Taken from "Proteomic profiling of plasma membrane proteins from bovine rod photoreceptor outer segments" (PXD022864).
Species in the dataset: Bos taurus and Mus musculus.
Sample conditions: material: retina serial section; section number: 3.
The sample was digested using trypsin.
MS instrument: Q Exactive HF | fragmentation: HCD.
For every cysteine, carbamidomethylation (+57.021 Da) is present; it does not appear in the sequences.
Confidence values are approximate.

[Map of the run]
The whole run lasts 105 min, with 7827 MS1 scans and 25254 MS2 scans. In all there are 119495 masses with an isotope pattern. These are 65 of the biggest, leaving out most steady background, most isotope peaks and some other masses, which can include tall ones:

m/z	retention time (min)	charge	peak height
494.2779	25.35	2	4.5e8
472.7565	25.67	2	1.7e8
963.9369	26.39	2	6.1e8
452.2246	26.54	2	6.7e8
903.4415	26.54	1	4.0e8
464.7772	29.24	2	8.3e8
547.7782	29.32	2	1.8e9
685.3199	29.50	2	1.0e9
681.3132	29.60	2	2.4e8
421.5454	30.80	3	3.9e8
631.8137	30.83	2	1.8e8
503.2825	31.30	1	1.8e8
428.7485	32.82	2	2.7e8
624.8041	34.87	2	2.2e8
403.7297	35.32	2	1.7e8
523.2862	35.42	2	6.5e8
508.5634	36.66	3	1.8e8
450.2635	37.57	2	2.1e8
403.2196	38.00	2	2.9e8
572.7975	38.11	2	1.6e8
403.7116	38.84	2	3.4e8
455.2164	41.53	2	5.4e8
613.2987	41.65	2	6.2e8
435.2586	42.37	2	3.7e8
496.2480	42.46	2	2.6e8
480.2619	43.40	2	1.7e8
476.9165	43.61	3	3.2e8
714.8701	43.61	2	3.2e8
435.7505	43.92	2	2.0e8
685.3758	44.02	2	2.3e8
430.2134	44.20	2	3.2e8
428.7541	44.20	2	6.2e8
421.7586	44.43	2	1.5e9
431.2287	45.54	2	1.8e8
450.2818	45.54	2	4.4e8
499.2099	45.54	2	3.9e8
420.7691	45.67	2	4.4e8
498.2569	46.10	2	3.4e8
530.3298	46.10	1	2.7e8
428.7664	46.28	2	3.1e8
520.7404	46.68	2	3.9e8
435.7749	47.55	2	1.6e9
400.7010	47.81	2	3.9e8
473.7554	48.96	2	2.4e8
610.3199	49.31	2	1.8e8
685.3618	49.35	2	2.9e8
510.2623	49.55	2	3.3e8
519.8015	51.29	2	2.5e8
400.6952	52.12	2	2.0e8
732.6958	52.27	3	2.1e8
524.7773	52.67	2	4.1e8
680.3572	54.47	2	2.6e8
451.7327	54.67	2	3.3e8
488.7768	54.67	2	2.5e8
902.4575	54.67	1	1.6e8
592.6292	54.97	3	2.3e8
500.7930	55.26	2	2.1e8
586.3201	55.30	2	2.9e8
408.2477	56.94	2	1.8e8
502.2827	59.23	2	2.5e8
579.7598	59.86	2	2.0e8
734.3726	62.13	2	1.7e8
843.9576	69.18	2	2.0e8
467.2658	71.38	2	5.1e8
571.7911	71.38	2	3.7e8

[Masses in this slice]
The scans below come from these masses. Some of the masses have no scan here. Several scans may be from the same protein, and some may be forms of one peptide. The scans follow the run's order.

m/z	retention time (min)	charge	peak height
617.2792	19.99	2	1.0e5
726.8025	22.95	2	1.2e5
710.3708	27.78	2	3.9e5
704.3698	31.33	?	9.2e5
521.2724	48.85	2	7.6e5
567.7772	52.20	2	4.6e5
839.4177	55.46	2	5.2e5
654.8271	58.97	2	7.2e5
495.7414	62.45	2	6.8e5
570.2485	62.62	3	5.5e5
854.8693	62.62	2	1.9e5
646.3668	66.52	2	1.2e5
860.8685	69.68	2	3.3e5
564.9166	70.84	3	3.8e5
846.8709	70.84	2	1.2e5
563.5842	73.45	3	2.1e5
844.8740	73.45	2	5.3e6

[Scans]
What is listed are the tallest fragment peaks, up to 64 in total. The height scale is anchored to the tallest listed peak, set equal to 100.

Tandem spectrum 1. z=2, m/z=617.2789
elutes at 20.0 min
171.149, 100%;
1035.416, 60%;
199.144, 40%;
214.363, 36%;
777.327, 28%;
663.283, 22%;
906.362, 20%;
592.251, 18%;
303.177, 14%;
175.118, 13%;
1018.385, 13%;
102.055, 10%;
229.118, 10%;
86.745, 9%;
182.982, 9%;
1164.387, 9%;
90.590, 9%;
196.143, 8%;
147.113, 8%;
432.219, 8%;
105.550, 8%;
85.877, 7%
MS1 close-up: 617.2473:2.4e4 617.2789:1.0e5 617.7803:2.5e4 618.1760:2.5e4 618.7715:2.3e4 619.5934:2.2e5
Call: VVEENACEQR
Confidence in the match: 0.99
Protein: FERM and PDZ domain-containing protein 2 (Frmpd2, A0A140LI67)
Peak annotations: y1 (175.118) | y2 (303.177) | y3 (432.219) | y4 (592.251) | y5 (663.283) | y6 (777.327) | y7 (906.362) | y8 (1035.416) | b2 (199.144) | y8-NH3 (1018.385) | a2 (171.149) | internal VE (229.118) | E immonium (102.055)

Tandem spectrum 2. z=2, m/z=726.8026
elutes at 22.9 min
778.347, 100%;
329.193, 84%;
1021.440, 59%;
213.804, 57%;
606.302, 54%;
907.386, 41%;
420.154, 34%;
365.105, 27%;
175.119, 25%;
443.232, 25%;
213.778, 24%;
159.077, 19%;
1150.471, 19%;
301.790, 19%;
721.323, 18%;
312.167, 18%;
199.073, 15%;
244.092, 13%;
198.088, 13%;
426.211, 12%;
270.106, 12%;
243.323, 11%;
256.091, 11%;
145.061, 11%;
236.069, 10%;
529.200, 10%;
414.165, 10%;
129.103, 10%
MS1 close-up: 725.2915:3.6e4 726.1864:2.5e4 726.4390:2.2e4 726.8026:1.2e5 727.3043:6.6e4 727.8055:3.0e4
Call: ASGSENEGDYNPGR
Confidence in the match: 0.99
Protein: DNA topoisomerase 2-beta (Top2b, Q64511)
Peak annotations: y1 (175.119) | y3 (329.193) | y4 (443.232) | y5 (606.302) | y6 (721.323) | y7 (778.347) | y8 (907.386) | y9 (1021.440) | y10 (1150.471) | b2 (159.077) | y3-NH3 (312.167) | y4-NH3 (426.211) | b3-H2O (198.088) | b5-H2O (414.165) | internal SG (145.061) | internal EN (244.092)

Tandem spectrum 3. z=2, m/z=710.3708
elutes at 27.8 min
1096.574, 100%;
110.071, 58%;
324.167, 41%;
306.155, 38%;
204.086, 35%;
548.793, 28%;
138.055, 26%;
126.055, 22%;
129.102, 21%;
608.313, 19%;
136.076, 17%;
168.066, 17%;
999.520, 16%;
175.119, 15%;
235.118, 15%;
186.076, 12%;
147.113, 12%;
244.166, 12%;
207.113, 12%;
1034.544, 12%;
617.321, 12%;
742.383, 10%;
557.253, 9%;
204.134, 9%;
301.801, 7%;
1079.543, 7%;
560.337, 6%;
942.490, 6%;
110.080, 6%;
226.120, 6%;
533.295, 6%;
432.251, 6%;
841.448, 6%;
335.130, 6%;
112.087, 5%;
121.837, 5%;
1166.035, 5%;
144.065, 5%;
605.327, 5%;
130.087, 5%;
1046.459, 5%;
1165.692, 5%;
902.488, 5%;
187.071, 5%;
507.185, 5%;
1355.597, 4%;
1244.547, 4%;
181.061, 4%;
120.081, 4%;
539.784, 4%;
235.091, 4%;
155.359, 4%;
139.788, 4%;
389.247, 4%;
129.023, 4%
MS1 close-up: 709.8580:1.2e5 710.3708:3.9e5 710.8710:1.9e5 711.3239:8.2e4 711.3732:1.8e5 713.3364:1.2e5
Call: SVHPGTVHSELTR
Confidence in the match: 0.99
Protein: Retinol dehydrogenase 11 (Rdh11, Q9QYF1)
Peak annotations: y1 (175.119) | y3 (389.247) | y5 (605.327) | y6 (742.383) | y7 (841.448) | y8 (942.490) | y9 (999.520) | y10 (1096.574) | y10(2+) (548.793) | y11(2+) (617.321) | b3 (324.167) | y10-NH3 (1079.543) | y10-H2O(2+) (539.784) | y11-H2O(2+) (608.313) | b3-H2O (306.155) | internal HP (235.118) | H immonium (110.071) | R-NH3 immonium (112.087)

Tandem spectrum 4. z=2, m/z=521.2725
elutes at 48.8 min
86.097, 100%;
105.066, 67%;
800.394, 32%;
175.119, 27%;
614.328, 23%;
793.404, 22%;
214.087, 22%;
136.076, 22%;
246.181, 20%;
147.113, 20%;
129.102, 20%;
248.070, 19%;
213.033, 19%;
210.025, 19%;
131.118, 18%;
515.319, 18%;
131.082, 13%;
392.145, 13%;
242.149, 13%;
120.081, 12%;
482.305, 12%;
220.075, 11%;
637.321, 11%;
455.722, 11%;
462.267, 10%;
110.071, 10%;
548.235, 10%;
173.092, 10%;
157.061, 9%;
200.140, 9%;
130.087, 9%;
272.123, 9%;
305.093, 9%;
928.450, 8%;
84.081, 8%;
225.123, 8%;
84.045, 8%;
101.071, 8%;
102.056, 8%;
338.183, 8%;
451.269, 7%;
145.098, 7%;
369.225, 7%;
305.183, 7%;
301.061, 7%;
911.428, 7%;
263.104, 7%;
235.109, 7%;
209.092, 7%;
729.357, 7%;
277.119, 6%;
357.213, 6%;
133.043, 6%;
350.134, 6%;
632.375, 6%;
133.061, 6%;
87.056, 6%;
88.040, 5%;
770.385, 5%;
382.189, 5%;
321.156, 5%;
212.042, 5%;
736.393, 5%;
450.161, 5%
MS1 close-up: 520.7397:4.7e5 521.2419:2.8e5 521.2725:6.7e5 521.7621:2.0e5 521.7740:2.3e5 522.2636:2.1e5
Call: IQADYLYR
Confidence in the match: 0.99
Protein: NADH dehydrogenase [ubiquinone] iron-sulfur protein 8, mitochondrial (Ndufs8, Q8K3J1)
Peak annotations: y1 (175.119) | y2 (338.183) | y3 (451.269) | y4 (614.328) | y5 (729.357) | y6 (800.394) | y7 (928.450) | b2 (242.149) | y2-NH3 (321.156) | y7-NH3 (911.428) | y7-H2O(2+) (455.722) | b2-NH3 (225.123) | internal ADY (350.134) | Q-NH3 immonium (84.045) | L/I immonium (86.097) | D immonium (88.040) | Q immonium (101.071) | Y immonium (136.076)

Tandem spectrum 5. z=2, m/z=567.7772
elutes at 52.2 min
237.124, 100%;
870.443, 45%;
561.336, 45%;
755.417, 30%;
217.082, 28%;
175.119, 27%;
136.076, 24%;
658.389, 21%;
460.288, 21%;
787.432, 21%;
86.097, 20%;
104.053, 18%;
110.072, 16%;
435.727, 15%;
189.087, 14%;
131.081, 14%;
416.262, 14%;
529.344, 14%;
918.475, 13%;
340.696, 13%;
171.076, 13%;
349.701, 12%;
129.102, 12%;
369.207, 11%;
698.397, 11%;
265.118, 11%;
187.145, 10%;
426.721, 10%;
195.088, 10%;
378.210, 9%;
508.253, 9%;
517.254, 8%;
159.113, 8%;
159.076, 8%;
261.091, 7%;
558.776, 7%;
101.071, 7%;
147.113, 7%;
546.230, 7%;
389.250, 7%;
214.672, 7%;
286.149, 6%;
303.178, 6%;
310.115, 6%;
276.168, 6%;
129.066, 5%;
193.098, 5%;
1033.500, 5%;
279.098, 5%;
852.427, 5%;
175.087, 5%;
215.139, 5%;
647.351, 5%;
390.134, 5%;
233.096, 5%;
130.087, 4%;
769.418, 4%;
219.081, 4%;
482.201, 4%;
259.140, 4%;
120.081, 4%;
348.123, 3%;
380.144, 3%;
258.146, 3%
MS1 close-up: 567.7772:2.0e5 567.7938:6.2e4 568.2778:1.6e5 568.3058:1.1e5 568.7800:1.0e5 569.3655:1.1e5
Call: TDMEEIIQR
Confidence in the match: 0.99
Protein: Polyadenylate-binding protein-interacting protein 1 (Paip1, F6Y616)
Peak annotations: y1 (175.119) | y2 (303.178) | y3 (416.262) | y4 (529.344) | y5 (658.389) | y6 (787.432) | y7 (918.475) | y8 (1033.500) | y8(2+) (517.254) | b2 (217.082) | b3 (348.123) | y2-NH3 (286.149) | y6-H2O (769.418) | y8-H2O(2+) (508.253) | a2 (189.087) | precursor-H2O(2+) (558.776) | internal MEE (390.134) | L/I immonium (86.097) | Q immonium (101.071) | M immonium (104.053)

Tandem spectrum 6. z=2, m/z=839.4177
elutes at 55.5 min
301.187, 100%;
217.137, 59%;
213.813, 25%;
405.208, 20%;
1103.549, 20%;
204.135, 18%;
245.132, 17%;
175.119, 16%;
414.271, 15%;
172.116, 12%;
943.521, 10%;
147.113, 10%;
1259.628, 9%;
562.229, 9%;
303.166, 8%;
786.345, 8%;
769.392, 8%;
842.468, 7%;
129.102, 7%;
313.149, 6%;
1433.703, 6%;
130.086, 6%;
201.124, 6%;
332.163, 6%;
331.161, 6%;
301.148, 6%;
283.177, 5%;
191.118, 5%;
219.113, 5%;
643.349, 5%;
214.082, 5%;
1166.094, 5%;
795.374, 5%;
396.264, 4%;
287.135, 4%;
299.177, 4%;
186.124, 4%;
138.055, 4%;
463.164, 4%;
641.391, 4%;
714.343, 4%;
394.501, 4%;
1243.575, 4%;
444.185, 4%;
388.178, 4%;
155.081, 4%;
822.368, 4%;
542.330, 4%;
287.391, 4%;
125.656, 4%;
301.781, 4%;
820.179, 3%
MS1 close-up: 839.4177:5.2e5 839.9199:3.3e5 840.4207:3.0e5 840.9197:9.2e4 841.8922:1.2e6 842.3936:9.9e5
Call: MLSSGVCTSNVQLPGK
Confidence in the match: 0.99
Protein: Retinol dehydrogenase 11 (Rdh11, Q9QYF1)
Peak annotations: y1 (147.113) | y2 (204.135) | y3 (301.187) | y4 (414.271) | y5 (542.330) | y6 (641.391) | y8 (842.468) | y9 (943.521) | y10 (1103.549) | y12 (1259.628) | y14 (1433.703) | b2 (245.132) | b3 (332.163) | y1-H2O (129.102) | y1-NH3 (130.086) | y2-H2O (186.124) | y3-H2O (283.177) | a2 (217.137) | internal PG (155.081) | internal LS (201.124) | internal SNV (301.148) | internal SSGV (331.161)

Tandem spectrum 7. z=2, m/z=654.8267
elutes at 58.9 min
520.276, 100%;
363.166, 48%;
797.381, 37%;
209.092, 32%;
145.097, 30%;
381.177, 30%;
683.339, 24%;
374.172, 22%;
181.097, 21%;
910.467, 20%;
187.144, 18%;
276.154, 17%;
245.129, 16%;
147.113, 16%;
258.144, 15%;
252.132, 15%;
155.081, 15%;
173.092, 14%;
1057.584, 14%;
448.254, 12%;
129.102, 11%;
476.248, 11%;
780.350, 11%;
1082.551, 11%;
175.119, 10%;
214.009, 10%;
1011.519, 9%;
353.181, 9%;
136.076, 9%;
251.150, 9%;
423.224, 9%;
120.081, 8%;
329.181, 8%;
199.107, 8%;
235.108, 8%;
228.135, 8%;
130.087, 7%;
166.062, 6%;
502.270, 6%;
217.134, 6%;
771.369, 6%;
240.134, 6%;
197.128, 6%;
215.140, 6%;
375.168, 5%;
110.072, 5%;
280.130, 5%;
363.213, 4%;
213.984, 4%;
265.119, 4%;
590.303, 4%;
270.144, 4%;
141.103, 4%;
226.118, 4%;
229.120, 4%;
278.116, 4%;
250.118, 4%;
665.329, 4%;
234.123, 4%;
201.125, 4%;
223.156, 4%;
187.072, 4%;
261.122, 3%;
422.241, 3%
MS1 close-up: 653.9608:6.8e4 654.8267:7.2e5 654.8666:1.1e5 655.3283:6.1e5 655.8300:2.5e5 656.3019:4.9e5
Call: EPATINYPFEK
Confidence in the match: 0.99
Protein: NADH dehydrogenase [ubiquinone] iron-sulfur protein 8, mitochondrial (Ndufs8, Q8K3J1)
Peak annotations: y1 (147.113) | y2 (276.154) | y3 (423.224) | y4 (520.276) | y5 (683.339) | y6 (797.381) | y7 (910.467) | y8 (1011.519) | y9 (1082.551) | y10(2+) (590.303) | y1-H2O (129.102) | y1-NH3 (130.087) | y2-H2O (258.144) | y4-H2O (502.270) | y5-H2O (665.329) | y6-NH3 (780.350) | b2-H2O (209.092) | b3-H2O (280.130) | b4-H2O (381.177) | b7-H2O (771.369) | a2 (199.107) | a3 (270.144) | internal AT-CO (145.097) | internal AT-H2O (155.081) | internal AT (173.092) | internal TI-CO (187.144) | internal TI-H2O (197.128) | internal TI (215.140) | internal PF-CO (217.134) | internal IN (228.135) | internal PF (245.129) | internal NY-CO (250.118) | internal YP (261.122) | internal NY (278.116) | internal TIN (329.181) | internal PFE (374.172) | internal NYP (375.168) | F immonium (120.081) | Y immonium (136.076)

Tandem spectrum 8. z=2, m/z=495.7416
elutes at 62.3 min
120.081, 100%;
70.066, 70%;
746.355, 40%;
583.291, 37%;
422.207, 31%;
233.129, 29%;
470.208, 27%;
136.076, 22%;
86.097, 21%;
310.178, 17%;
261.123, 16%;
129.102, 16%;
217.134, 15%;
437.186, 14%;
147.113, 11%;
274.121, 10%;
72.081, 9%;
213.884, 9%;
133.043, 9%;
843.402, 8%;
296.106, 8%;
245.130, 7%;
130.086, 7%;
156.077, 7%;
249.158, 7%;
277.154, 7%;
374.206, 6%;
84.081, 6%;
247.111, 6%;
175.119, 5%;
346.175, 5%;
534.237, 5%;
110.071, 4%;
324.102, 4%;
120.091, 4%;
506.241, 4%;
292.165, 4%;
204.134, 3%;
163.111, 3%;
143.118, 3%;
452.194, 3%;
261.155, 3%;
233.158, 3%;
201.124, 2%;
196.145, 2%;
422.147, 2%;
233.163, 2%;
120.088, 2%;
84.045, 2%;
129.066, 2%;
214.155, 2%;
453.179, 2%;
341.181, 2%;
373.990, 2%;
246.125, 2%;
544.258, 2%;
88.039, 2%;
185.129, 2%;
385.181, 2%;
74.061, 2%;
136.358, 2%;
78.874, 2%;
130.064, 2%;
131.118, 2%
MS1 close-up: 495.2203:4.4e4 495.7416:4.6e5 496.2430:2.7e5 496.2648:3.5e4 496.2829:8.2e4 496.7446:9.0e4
Call: FPYLCYK
Confidence in the match: 0.99
Protein: Sodium- and chloride-dependent GABA transporter 3 (Slc6a11, P31650) (or a close relative)
Peak annotations: y1 (147.113) | y2 (310.178) | y3 (470.208) | y4 (583.291) | y5 (746.355) | y6 (843.402) | y6(2+) (422.207) | b2 (245.130) | y1-H2O (129.102) | y1-NH3 (130.086) | y2-H2O (292.165) | y3-H2O (452.194) | y3-NH3 (453.179) | a2 (217.134) | internal PY-CO (233.129) | internal YL-CO (249.158) | internal PY (261.123) | internal LC (274.121) | internal YL (277.154) | internal CY-CO (296.106) | internal CY (324.102) | internal PYL (374.206) | internal YLC (437.186) | internal PYLC (534.237) | P immonium (70.066) | K-NH3 immonium (84.081) | L/I immonium (86.097) | F immonium (120.081) | C(cam) immonium (133.043) | Y immonium (136.076)

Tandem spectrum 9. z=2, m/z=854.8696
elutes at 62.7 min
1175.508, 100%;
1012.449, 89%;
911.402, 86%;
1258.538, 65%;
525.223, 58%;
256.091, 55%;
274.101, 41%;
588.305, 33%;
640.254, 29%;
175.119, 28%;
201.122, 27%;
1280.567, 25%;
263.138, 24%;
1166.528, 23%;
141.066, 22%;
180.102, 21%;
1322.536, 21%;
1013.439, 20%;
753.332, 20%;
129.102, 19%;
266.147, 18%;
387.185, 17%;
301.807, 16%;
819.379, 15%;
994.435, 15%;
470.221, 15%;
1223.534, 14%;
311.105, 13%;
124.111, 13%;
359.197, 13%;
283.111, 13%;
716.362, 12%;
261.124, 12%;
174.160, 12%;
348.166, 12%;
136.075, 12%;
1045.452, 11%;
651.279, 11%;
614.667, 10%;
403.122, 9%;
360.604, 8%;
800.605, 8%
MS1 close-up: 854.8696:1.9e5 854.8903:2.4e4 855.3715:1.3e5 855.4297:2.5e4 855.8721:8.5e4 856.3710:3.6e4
Call: GTDIM[+15.9949]YTGTLDCW[+3.9949]R
Confidence in the match: 0.90
Protein: ADP/ATP translocase 2 (Slc25a5, P51881)
Peak annotations: y1 (175.119) | y3 (525.223) | y4 (640.254) | y5 (753.332) | y7 (911.402) | y8 (1012.449) | y9 (1175.508) | y10 (1322.536) | b3 (274.101) | b4 (387.185) | y2-NH3 (348.166) | y8-H2O (994.435) | b2-H2O (141.066) | b3-H2O (256.091) | b5-CH4SO (470.221) | internal IM[+15.9949] (261.124) | internal M[+15.9949]Y-CO (283.111) | internal M[+15.9949]Y (311.105) | Y immonium (136.075)

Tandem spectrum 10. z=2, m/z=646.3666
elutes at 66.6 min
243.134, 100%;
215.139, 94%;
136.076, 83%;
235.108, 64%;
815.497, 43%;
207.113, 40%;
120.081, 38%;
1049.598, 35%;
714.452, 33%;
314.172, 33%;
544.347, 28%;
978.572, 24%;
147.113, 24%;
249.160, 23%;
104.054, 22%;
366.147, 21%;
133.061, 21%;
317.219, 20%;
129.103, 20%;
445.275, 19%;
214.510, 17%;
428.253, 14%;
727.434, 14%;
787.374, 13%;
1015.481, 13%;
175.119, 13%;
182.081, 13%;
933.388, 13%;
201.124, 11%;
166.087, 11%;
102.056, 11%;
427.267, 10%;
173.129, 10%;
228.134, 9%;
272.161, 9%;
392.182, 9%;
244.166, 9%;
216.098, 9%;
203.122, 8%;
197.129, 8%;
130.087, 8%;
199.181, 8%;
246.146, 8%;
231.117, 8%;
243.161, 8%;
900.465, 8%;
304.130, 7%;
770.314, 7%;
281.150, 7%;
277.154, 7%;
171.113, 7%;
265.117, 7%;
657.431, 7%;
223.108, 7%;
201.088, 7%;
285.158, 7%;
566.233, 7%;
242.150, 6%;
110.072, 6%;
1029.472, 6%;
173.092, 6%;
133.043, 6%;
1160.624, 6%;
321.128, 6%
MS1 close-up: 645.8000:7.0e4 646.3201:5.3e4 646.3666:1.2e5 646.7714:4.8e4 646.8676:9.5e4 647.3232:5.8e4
Call: LEAYTGIVQGLK
Confidence in the match: 0.99
Protein: Importin subunit beta-1 (Kpnb1, P70168)
Peak annotations: y1 (147.113) | y3 (317.219) | y4 (445.275) | y5 (544.347) | y6 (657.431) | y7 (714.452) | y8 (815.497) | y9 (978.572) | y10 (1049.598) | b2 (243.134) | b3 (314.172) | y1-H2O (129.103) | y1-NH3 (130.087) | y4-H2O (427.267) | y4-NH3 (428.253) | y11-H2O (1160.624) | a2 (215.139) | internal GI (171.113) | internal EA-CO (173.092) | internal EA (201.088) | internal AY-CO (207.113) | internal VQ (228.134) | internal AY (235.108) | internal YT (265.117) | internal TGI (272.161) | internal VQG (285.158) | E immonium (102.056) | Y immonium (136.076)

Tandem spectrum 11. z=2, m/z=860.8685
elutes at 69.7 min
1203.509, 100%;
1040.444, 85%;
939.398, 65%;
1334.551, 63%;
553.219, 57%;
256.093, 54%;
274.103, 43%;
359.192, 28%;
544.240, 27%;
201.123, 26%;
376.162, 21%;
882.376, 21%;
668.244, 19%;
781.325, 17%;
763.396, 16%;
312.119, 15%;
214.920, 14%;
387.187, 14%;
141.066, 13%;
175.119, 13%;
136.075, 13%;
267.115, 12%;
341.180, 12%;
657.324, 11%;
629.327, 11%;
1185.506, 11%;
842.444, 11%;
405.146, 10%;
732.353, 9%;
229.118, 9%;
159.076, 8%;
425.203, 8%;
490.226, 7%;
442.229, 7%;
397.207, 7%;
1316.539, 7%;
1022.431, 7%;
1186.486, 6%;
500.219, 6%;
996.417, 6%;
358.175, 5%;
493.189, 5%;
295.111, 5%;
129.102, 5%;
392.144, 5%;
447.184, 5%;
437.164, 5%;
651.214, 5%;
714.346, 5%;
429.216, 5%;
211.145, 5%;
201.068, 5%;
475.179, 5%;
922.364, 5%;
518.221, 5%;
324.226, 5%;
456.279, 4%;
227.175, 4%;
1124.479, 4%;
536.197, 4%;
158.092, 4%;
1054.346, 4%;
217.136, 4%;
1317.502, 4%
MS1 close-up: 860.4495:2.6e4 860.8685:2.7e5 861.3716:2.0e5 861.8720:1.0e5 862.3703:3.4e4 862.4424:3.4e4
Relative to scan 9, the neutral mass is about 12.00 Da heavier. Recurring here: scan 9's b3, b4 and y1. Shifted by that mass: scan 9's y10 to 1334.551.
Call: GTDIMYTGTLDCW[+31.9898]R
Confidence in the match: 0.90
Protein: ADP/ATP translocase 2 (Slc25a5, P51881)
Peak annotations: y1 (175.119) | y3 (553.219) | y4 (668.244) | y5 (781.325) | y6 (882.376) | y7 (939.398) | y8 (1040.444) | y9 (1203.509) | y10 (1334.551) | b2 (159.076) | b3 (274.103) | b4 (387.187) | y1-NH3 (158.092) | y2-NH3 (376.162) | y3-NH3 (536.197) | y4-NH3 (651.214) | y7-NH3 (922.364) | y8-H2O (1022.431) | y9-H2O (1185.506) | y9-NH3 (1186.486) | y10-H2O (1316.539) | b2-H2O (141.066) | b3-H2O (256.093) | b5-H2O (500.219) | a4 (359.192) | internal DI-CO (201.123) | internal DI (229.118) | internal MY-CO (267.115) | internal MY (295.111) | Y immonium (136.075)

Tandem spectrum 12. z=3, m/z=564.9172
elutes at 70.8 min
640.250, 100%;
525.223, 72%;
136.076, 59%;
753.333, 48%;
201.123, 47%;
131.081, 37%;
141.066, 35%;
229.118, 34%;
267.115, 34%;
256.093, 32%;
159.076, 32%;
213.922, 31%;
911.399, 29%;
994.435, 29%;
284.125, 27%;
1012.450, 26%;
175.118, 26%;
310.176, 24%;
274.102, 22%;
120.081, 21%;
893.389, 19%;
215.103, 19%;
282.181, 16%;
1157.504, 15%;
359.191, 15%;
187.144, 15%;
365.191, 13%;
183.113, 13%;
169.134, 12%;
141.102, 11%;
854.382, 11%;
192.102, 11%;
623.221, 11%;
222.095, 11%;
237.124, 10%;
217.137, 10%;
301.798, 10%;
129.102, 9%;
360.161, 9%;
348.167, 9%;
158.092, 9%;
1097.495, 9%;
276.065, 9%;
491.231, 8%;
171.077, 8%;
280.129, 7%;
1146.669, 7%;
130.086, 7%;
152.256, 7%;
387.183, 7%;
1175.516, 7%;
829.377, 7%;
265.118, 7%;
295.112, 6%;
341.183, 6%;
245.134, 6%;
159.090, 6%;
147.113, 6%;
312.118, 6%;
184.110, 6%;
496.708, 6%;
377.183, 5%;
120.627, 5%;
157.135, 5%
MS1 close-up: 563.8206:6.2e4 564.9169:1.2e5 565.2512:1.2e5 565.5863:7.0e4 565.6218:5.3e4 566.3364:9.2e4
Against scan 9, this peptide measures about 15.99 Da lighter. The peaks in common include scan 9's b4, y1, y3, y4, y5, y7, y8 and y9.
Call: GTDIMYTGTLDCW[+3.9949]R
Confidence in the match: 0.90
Protein: ADP/ATP translocase 2 (Slc25a5, P51881)
Peak annotations: y1 (175.118) | y2 (365.191) | y3 (525.223) | y4 (640.250) | y5 (753.333) | y6 (854.382) | y7 (911.399) | y8 (1012.450) | y9 (1175.516) | b2 (159.076) | b3 (274.102) | b4 (387.183) | y1-NH3 (158.092) | y2-NH3 (348.167) | y4-NH3 (623.221) | y4-NH3(2+) (312.118) | y7-H2O (893.389) | y8-H2O (994.435) | y9-H2O (1157.504) | b2-H2O (141.066) | b3-H2O (256.093) | a2 (131.081) | a4 (359.191) | internal DI-CO (201.123) | internal IM-CO (217.137) | internal DI (229.118) | internal YT-CO (237.124) | internal IM (245.134) | internal YT (265.118) | internal MY-CO (267.115) | internal DC (276.065) | internal MY (295.112) | internal DIM (360.161) | Y immonium (136.076) | W immonium (159.090)

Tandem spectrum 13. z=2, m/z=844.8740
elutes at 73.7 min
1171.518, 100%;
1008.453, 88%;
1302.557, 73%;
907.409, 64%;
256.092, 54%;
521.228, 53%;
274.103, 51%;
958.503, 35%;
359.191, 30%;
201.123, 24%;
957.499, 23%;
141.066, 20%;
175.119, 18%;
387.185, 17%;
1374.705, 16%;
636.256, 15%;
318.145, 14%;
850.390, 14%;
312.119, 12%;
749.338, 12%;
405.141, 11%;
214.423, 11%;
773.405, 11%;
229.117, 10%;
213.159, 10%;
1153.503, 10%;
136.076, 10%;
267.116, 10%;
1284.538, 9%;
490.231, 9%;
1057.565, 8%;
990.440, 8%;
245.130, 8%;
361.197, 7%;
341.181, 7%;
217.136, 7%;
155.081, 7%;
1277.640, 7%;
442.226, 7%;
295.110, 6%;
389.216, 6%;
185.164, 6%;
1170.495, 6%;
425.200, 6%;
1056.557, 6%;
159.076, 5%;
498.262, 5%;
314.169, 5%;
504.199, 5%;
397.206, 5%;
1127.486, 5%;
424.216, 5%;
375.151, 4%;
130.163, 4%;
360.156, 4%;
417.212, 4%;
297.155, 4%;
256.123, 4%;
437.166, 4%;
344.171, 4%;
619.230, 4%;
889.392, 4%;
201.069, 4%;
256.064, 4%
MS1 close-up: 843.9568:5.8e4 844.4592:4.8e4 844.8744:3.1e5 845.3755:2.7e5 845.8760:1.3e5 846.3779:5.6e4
Compared with scan 12, the neutral mass is about 4.00 Da lighter. The peaks in common include that scan's b2, b3, b4 and y1. Moved by the same mass: that scan's y2 to 361.197, y3 to 521.228, y4 to 636.256, y5 to 749.338, y6 to 850.390.
Call: GTDIMYTGTLDCWR
Confidence in the match: 0.99
Protein: ADP/ATP translocase 2 (Slc25a5, P51881)
Peak annotations: y1 (175.119) | y2 (361.197) | y3 (521.228) | y4 (636.256) | y5 (749.338) | y6 (850.390) | y7 (907.409) | y8 (1008.453) | y9 (1171.518) | y10 (1302.557) | b2 (159.076) | b3 (274.103) | b4 (387.185) | y2-NH3 (344.171) | y3-NH3 (504.199) | y4-NH3 (619.230) | y7-H2O (889.392) | y8-H2O (990.440) | y9-H2O (1153.503) | y10-H2O (1284.538) | b2-H2O (141.066) | b3-H2O (256.092) | a4 (359.191) | internal DI-CO (201.123) | internal IM-CO (217.136) | internal DI (229.117) | internal IM (245.130) | internal MY-CO (267.116) | internal MY (295.110) | internal DIM (360.156) | Y immonium (136.076)

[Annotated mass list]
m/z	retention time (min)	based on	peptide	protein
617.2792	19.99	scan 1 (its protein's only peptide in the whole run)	VVEENACEQR	Frmpd2 (rests on one peptide)
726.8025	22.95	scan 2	ASGSENEGDYNPGR	Top2b
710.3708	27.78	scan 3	SVHPGTVHSELTR	Rdh11
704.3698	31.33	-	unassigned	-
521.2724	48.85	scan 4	IQADYLYR	Ndufs8
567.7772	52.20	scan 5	TDMEEIIQR	Paip1
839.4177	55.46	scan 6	MLSSGVCTSNVQLPGK	Rdh11
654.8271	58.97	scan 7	EPATINYPFEK	Ndufs8
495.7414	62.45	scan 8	FPYLCYK	Slc6a11 (or a close relative)
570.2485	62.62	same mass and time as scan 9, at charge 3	GTDIM[+15.9949]YTGTLDCW[+3.9949]R	Slc25a5
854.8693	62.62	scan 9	GTDIM[+15.9949]YTGTLDCW[+3.9949]R	Slc25a5
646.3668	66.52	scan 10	LEAYTGIVQGLK	Kpnb1
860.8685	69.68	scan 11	GTDIMYTGTLDCW[+31.9898]R	Slc25a5
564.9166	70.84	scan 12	GTDIMYTGTLDCW[+3.9949]R	Slc25a5
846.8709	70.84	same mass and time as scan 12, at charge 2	GTDIMYTGTLDCW[+3.9949]R	Slc25a5
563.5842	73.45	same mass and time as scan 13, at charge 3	GTDIMYTGTLDCWR	Slc25a5
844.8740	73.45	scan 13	GTDIMYTGTLDCWR	Slc25a5

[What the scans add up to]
- Scans 3 and 6: 2 peptides of Retinol dehydrogenase 11 (Rdh11, Q9QYF1). These scans cover residues 24-39 and 226-238 of its 316 residues.
- Scans 4 and 7: 2 peptides of NADH dehydrogenase [ubiquinone] iron-sulfur protein 8, mitochondrial (Ndufs8, Q8K3J1). These scans cover residues 80-90 and 205-212 of its 212 residues.